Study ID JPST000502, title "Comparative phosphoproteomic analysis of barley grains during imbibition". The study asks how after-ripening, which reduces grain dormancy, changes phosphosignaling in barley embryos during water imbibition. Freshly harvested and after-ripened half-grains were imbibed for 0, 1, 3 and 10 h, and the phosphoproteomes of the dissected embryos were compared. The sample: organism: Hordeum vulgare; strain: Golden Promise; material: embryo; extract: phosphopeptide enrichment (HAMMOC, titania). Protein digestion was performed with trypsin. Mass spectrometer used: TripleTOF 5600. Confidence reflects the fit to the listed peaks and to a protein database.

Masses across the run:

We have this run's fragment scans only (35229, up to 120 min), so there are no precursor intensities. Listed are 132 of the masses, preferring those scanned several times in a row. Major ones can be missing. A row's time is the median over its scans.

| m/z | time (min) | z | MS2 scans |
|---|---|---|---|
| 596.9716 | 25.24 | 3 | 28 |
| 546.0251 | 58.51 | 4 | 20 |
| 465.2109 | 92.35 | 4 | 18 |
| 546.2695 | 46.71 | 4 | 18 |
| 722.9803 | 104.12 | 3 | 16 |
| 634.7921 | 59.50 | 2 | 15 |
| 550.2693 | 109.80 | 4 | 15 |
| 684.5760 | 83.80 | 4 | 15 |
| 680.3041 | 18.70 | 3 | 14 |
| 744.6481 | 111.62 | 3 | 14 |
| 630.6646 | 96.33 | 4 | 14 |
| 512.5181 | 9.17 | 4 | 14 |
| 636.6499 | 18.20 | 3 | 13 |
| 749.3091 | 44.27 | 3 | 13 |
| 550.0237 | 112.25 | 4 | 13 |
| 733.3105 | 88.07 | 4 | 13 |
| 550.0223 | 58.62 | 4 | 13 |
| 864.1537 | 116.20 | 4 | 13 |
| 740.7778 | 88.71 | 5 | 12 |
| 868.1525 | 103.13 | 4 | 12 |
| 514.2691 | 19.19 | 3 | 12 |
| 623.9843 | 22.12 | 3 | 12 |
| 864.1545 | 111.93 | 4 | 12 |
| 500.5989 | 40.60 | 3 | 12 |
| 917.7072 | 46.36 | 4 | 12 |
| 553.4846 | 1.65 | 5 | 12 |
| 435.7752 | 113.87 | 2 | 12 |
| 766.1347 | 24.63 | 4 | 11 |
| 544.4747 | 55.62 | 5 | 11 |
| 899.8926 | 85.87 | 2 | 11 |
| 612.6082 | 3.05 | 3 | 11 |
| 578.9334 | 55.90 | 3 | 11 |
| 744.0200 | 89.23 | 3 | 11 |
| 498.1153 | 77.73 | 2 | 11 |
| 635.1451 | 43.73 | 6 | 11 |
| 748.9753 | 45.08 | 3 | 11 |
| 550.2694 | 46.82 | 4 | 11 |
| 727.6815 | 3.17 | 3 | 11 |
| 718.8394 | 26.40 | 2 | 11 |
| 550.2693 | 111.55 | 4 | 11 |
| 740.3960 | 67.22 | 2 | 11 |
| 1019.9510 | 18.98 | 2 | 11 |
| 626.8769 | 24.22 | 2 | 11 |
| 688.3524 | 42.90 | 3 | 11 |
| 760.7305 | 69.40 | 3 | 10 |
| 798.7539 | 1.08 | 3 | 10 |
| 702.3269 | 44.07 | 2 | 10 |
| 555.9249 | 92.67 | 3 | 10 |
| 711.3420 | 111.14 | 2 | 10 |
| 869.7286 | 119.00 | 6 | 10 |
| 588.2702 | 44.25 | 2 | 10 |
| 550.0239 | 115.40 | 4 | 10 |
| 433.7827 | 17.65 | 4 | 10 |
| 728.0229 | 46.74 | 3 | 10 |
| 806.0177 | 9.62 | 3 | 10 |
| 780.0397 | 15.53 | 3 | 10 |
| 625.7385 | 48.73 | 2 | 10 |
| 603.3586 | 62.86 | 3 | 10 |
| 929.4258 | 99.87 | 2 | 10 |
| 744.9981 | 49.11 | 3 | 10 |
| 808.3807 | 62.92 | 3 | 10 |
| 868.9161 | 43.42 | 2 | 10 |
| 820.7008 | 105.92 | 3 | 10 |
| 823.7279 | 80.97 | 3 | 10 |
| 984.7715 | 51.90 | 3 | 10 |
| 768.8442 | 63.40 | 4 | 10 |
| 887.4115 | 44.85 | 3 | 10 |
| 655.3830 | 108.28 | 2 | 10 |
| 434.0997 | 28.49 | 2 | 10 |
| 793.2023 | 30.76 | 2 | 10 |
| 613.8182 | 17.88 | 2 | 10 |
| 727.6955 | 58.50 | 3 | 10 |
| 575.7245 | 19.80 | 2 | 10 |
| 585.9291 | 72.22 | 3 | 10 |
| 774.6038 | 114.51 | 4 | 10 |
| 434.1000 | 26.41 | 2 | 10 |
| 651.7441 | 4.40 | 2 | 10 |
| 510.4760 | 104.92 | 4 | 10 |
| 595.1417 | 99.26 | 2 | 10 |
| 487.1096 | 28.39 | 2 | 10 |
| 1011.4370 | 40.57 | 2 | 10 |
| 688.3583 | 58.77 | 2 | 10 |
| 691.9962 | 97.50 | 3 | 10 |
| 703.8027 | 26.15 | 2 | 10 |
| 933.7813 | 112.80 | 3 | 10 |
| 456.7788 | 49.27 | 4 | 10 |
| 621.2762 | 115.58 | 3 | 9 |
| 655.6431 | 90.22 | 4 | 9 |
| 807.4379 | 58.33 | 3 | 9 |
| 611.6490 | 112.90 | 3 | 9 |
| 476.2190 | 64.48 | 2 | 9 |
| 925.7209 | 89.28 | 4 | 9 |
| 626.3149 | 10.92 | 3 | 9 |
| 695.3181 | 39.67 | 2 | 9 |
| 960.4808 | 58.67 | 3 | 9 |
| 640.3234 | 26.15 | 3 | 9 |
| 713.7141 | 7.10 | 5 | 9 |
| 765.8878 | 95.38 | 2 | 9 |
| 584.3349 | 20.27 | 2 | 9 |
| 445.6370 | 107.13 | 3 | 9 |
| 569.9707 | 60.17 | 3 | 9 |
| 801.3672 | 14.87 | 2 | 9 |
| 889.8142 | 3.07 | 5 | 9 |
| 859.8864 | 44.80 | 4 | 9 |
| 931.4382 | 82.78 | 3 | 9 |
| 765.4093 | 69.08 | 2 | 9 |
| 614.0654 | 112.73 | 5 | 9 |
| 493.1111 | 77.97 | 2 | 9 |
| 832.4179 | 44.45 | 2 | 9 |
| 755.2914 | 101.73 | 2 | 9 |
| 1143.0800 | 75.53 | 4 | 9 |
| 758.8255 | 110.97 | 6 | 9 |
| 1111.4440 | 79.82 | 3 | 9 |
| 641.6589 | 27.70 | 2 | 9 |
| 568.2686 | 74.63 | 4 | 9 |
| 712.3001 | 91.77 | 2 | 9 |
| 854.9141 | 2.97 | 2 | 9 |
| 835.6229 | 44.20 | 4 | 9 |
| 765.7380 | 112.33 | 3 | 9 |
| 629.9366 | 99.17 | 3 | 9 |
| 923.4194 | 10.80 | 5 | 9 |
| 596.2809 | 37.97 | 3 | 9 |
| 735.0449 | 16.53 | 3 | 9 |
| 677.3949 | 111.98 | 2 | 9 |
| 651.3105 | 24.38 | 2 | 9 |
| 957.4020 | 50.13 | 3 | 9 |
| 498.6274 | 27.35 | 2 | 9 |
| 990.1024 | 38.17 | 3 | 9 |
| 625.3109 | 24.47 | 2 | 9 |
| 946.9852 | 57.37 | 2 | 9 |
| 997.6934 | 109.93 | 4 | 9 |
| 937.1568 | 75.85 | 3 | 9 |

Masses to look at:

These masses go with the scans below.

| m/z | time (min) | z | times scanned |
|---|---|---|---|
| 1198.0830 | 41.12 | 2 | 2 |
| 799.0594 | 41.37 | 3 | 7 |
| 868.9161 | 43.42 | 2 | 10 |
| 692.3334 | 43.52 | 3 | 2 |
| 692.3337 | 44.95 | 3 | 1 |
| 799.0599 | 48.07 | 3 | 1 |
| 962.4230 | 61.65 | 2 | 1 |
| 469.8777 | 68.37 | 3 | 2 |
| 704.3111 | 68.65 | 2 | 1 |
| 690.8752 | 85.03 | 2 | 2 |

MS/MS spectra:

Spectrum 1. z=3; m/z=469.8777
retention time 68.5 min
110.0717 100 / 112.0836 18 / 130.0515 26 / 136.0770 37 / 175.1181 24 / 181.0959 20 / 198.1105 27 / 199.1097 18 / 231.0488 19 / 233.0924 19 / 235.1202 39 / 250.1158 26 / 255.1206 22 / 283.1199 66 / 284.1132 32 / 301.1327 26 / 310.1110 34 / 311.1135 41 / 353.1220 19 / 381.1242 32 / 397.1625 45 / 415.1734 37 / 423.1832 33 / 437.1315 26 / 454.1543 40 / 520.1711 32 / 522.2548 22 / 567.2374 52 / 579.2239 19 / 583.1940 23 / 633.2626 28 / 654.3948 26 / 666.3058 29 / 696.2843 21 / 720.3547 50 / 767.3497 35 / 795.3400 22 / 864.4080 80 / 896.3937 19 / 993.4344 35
Annotated peaks: y1 = 175.1181 | y2 = 583.1940 | y3 = 696.2843 | y4 = 795.3400 | y5 = 896.3937 | y6 = 993.4344 | b3 = 415.1734 | b3-H2O = 397.1625 | a2 = 250.1158 | immonium H = 110.0717 | immonium Y = 136.0770
Top candidate: NYHPTVIC[+305.0682]R, fairly confident, 90%

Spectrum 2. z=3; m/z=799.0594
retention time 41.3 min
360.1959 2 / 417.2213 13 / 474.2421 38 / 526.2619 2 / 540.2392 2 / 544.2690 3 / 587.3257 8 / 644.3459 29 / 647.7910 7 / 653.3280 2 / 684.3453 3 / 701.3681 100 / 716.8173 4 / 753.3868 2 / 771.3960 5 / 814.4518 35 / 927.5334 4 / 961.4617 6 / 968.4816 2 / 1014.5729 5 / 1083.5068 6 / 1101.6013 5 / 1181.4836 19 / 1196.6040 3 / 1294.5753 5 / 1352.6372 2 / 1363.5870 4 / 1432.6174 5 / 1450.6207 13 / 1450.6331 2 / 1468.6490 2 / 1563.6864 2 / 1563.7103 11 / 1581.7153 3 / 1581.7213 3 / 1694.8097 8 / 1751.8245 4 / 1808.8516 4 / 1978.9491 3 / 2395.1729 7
Annotated peaks: y3 = 360.1959 | y4 = 417.2213 | y5 = 474.2421 | y6 = 587.3257 | y7 = 644.3459 | y8 = 701.3681 | y9 = 814.4518 | y10 = 927.5334 | y11 = 1014.5729 | y12 = 1101.6013 | b7 = 544.2690 | b10 = 771.3960 | b14 = 1181.4836 | b15 = 1294.5753 | b17 = 1468.6490 | b18 = 1581.7153 | b19 = 1694.8097 | b20 = 1751.8245 | b21 = 1808.8516 | b23 = 1978.9491 | y8-NH3 = 684.3453 | b7-H2O = 526.2619 | b10-H2O = 753.3868 | b13-H3PO4 = 968.4816 | b14-H3PO4 = 1083.5068 | b15-H3PO4 = 1196.6040 | b16-H2O = 1363.5870 | b17-H2O = 1450.6207 | b18-H2O = 1563.7103 | precursor = 2395.1729
Top candidate: AGSTGGLGGLGS[+79.9663]ADLSSLLGGLGGNAR, confident, 98%

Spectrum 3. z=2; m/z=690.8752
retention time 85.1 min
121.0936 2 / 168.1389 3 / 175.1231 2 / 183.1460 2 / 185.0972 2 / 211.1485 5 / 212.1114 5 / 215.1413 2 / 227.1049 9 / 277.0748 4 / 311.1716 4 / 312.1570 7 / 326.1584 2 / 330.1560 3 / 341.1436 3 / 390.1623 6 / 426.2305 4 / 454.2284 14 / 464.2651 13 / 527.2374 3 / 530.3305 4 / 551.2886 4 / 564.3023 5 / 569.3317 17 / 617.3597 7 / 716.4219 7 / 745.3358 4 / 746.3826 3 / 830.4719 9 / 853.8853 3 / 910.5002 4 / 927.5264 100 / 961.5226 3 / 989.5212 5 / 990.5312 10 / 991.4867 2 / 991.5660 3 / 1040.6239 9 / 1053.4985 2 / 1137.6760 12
Annotated peaks: y4 = 530.3305 | y5 = 617.3597 | y6 = 716.4219 | y7 = 830.4719 | y8 = 927.5264 | y8++ = 464.2651 | y9 = 1040.6239 | y10 = 1137.6760 | y10++ = 569.3317 | b4 = 341.1436 | b5 = 454.2284 | b6 = 551.2886 | y8-NH3 = 910.5002 | b8-H2O = 746.3826 | a5 = 426.2305 | internal-PNV = 311.1716
Top candidate: GGEPLPNVSELIR, tentative, 50%; else GGEPLPNVSELLR, tentative, 50%
The I/L forms fit the peaks equally well.

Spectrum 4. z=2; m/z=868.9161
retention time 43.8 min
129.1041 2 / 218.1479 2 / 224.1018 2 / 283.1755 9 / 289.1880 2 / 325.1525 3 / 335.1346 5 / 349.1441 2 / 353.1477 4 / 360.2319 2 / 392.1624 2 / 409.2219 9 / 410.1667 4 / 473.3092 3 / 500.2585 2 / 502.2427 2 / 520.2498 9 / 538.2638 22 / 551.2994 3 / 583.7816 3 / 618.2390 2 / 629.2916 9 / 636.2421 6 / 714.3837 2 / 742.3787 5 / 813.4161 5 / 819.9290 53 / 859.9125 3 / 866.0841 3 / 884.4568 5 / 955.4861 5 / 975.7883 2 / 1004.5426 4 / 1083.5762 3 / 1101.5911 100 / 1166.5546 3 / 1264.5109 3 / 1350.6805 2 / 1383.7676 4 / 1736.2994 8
Annotated peaks: y2 = 218.1479 | y3 = 289.1880 | y5 = 473.3092 | y10 = 1004.5426 | y11 = 1101.5911 | y11++ = 551.2994 | b13 = 1264.5109 | y11-H2O = 1083.5762 | precursor-H2O++ = 859.9125 | internal-PPYAAE = 629.2916
Top candidate: [+42.0106]-M[+15.9949]SGSAGSPPYAAELAAAK, fairly confident, 90%

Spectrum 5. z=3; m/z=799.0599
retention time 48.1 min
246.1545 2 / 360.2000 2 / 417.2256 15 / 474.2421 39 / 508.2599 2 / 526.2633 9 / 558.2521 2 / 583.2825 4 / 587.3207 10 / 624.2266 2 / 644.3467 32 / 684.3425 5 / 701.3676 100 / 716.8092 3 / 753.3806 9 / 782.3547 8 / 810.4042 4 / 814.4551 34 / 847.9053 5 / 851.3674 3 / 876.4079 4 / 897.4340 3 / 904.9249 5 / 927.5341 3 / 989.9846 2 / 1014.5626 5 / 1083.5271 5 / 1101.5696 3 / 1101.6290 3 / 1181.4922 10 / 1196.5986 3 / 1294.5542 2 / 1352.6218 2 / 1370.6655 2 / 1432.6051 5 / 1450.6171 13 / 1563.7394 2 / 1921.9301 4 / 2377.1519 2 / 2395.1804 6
Same precursor as scan 2, but 7 min later. A modification may sit on another residue here, which would move the fragments between the two sites. The peaks in common include that scan's y4, y5, y6, y7, y8, y9, y10 and y11.
Annotated peaks: y2 = 246.1545 | y3 = 360.2000 | y4 = 417.2256 | y5 = 474.2421 | y6 = 587.3207 | y7 = 644.3467 | y8 = 701.3676 | y9 = 814.4551 | y10 = 927.5341 | y11 = 1014.5626 | b7 = 624.2266 | b10 = 851.3674 | b14 = 1181.4922 | b15 = 1294.5542 | b22 = 1921.9301 | y8-NH3 = 684.3425 | b7-H3PO4 = 526.2633 | b8-H3PO4 = 583.2825 | b10-H3PO4 = 753.3806 | b11-H3PO4 = 810.4042 | b12-H3PO4 = 897.4340 | b14-H3PO4 = 1083.5271 | b15-H3PO4 = 1196.5986 | b17-H3PO4 = 1370.6655 | b17-H2O = 1450.6171
Top candidate: AGS[+79.9663]TGGLGGLGSADLSSLLGGLGGNAR, tentative, 60%; else AGST[+79.9663]GGLGGLGSADLSSLLGGLGGNAR, doubtful, 35%
Too few site-determining ions to place the modification firmly.

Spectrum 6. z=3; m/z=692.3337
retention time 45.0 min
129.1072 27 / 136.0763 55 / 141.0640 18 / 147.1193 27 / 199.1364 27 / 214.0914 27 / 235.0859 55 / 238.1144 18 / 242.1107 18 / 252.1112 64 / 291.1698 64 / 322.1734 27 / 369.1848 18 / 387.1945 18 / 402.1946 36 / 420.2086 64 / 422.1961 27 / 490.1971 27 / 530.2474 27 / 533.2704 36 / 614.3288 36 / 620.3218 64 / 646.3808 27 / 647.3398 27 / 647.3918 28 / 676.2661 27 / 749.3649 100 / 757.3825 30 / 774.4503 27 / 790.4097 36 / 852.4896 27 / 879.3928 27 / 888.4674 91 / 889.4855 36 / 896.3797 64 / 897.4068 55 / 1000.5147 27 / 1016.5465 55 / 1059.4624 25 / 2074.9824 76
Annotated peaks: y3 = 291.1698 | y4 = 420.2086 | y6 = 646.3808 | y7 = 774.4503 | y9 = 1016.5465 | b2 = 252.1112 | b6 = 620.3218 | b7 = 749.3649 | b9 = 1059.4624 | y4-H2O = 402.1946 | b2-NH3 = 235.0859 | immonium Y = 136.0763
Top candidate: NHPSALEM[+15.9949]YQNQLLESGK, confident, 99%

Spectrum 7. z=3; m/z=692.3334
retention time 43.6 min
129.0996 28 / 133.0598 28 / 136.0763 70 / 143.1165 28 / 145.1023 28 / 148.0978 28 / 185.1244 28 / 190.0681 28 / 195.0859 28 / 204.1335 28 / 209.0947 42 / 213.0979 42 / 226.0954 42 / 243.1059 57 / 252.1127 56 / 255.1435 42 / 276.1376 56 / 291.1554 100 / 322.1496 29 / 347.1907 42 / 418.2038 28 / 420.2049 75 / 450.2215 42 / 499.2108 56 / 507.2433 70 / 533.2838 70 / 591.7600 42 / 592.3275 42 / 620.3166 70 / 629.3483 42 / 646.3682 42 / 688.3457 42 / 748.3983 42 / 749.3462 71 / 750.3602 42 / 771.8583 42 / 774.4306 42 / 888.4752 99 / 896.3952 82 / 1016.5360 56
Same precursor as scan 6. Shared peaks include that scan's b2, b6, y4, y6 and y9.
Annotated peaks: y2 = 204.1335 | y4 = 420.2049 | y5 = 533.2838 | y6 = 646.3682 | y7 = 774.4306 | y8 = 888.4752 | y9 = 1016.5360 | b2 = 252.1127 | b6 = 620.3166 | b7 = 749.3462 | b8 = 896.3952 | b13++ = 771.8583 | y6-NH3 = 629.3483 | internal-QN = 243.1059 | internal-HPS = 322.1496 | immonium Y = 136.0763
Top candidate: NHPSALEM[+15.9949]YQNQLLESGK, confident, 99%

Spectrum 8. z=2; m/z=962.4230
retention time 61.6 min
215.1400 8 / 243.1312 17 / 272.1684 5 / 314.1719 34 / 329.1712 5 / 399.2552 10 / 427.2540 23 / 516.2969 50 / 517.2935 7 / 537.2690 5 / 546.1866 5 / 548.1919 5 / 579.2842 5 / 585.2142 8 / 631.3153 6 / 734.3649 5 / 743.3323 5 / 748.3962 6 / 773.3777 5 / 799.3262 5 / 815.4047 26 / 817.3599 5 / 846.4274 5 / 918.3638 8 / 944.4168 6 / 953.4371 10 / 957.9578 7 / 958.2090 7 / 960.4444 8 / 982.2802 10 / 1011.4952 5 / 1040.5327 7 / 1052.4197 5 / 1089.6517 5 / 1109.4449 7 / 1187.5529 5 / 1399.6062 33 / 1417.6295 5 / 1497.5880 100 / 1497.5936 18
Annotated peaks: y2 = 272.1684 | y4 = 516.2969 | y5 = 631.3153 | y7 = 815.4047 | y13 = 1497.5880 | b2 = 243.1312 | b3 = 314.1719 | b4 = 427.2540 | b10 = 1109.4449 | y11-H3PO4 = 1187.5529 | y13-H3PO4 = 1399.6062 | a2 = 215.1400
Top candidate: LEAIPDSSES[+79.9663]PSDPFPR, leaning, 65%; else LEAIPDSS[+79.9663]ESPSDPFPR, doubtful, 20%; else LEAIPDS[+79.9663]SESPSDPFPR, doubtful, 15%
Too few site-determining ions to place the modification firmly.

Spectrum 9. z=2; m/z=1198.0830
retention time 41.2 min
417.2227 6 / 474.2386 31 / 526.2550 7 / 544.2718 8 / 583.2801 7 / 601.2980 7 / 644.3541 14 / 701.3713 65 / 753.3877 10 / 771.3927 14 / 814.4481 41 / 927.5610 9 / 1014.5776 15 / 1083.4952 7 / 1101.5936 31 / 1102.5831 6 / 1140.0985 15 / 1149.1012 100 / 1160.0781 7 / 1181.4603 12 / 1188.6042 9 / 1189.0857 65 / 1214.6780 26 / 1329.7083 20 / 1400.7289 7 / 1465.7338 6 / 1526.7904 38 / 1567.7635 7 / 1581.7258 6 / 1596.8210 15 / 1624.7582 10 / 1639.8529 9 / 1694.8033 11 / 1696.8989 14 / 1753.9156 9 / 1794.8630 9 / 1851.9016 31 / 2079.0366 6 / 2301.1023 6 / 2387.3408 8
The same neutral mass as scan 2, at another charge and at about the same time. Shared peaks include scan 2's b19, y4, y5, y7, y8, y9, y11 and y12.
Annotated peaks: y4 = 417.2227 | y5 = 474.2386 | y7 = 644.3541 | y8 = 701.3713 | y9 = 814.4481 | y11 = 1014.5776 | y12 = 1101.5936 | y13 = 1214.6780 | y14 = 1329.7083 | y15 = 1400.7289 | y16 = 1567.7635 | y17 = 1624.7582 | y19 = 1794.8630 | y20 = 1851.9016 | y23 = 2079.0366 | b7 = 544.2718 | b8 = 601.2980 | b10 = 771.3927 | b14 = 1181.4603 | b18 = 1581.7258 | b19 = 1694.8033 | y17-H3PO4 = 1526.7904 | y18-H3PO4 = 1639.8529 | y19-H3PO4 = 1696.8989 | y20-H3PO4 = 1753.9156 | b7-H2O = 526.2550 | b8-H2O = 583.2801 | b10-H2O = 753.3877 | b14-H3PO4 = 1083.4952 | b19-H3PO4 = 1596.8210 | precursor-H3PO4++ = 1149.1012 | precursor-H2O++ = 1189.0857
Top candidate: AGSTGGLGGLGS[+79.9663]ADLSSLLGGLGGNAR, confident, 99%

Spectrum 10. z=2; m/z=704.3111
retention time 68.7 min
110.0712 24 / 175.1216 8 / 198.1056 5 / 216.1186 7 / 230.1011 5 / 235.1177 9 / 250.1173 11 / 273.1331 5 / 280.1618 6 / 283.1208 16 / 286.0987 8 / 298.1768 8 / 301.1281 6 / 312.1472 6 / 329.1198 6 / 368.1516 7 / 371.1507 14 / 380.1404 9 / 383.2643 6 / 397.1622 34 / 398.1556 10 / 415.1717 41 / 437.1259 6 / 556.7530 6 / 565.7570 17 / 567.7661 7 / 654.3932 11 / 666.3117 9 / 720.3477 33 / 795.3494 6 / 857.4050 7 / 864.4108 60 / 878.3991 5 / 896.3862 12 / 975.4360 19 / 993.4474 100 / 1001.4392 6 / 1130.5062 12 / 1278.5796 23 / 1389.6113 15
The same neutral mass as scan 1, at another charge and at about the same time. Shared peaks include that scan's b3, y4 and y6.
Annotated peaks: y4 = 795.3494 | y6 = 993.4474 | y7 = 1130.5062 | y7++ = 565.7570 | b3 = 415.1717 | y6-H2O = 975.4360 | y7-H2O++ = 556.7530 | b3-H2O = 397.1622 | a2 = 250.1173 | internal-HP = 235.1177 | internal-YH-CO = 273.1331 | internal-PTV = 298.1768 | internal-YH = 301.1281 | immonium H = 110.0712
Top candidate: NYHPTVIC[+305.0682]R, fairly confident, 85%

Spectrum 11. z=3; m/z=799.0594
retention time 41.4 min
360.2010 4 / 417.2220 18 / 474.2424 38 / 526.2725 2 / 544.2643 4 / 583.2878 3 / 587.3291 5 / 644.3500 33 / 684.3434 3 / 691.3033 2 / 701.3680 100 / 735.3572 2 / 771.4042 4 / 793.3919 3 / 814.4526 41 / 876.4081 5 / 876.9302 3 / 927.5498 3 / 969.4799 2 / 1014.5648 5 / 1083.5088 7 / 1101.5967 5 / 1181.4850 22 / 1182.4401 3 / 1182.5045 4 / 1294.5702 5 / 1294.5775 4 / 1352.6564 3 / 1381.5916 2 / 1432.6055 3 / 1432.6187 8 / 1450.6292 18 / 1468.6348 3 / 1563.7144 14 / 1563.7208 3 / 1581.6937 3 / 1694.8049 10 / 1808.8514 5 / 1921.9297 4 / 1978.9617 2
Same precursor as scan 2 and at about the same time. Shared peaks include scan 2's y5, y6, y7, y8, y9, y10, y11 and y12.
Annotated peaks: y3 = 360.2010 | y4 = 417.2220 | y5 = 474.2424 | y6 = 587.3291 | y7 = 644.3500 | y8 = 701.3680 | y9 = 814.4526 | y10 = 927.5498 | y11 = 1014.5648 | y12 = 1101.5967 | b7 = 544.2643 | b10 = 771.4042 | b14 = 1181.4850 | b15 = 1294.5702 | b16 = 1381.5916 | b17 = 1468.6348 | b18 = 1581.6937 | b19 = 1694.8049 | b21 = 1808.8514 | b22 = 1921.9297 | b23 = 1978.9617 | y8-NH3 = 684.3434 | b8-H2O = 583.2878 | b14-H3PO4 = 1083.5088 | b17-H2O = 1450.6292 | b18-H2O = 1563.7144 | precursor-NH3+++ = 793.3919
Top candidate: AGSTGGLGGLGS[+79.9663]ADLSSLLGGLGGNAR, fairly confident, 95%

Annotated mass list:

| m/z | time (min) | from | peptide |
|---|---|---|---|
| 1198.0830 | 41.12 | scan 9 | AGSTGGLGGLGS[+79.9663]ADLSSLLGGLGGNAR |
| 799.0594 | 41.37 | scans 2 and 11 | AGSTGGLGGLGS[+79.9663]ADLSSLLGGLGGNAR |
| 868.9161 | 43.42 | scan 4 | [+42.0106]-M[+15.9949]SGSAGSPPYAAELAAAK |
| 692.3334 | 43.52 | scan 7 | NHPSALEM[+15.9949]YQNQLLESGK |
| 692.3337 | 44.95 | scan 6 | NHPSALEM[+15.9949]YQNQLLESGK |
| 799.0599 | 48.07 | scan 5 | AGS[+79.9663]TGGLGGLGSADLSSLLGGLGGNAR (site uncertain) |
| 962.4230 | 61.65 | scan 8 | LEAIPDSSES[+79.9663]PSDPFPR (site uncertain) |
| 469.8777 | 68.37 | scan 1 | NYHPTVIC[+305.0682]R |
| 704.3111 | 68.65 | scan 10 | NYHPTVIC[+305.0682]R |
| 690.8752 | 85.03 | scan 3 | GGEPLPNVSELIR (I or L uncertain) |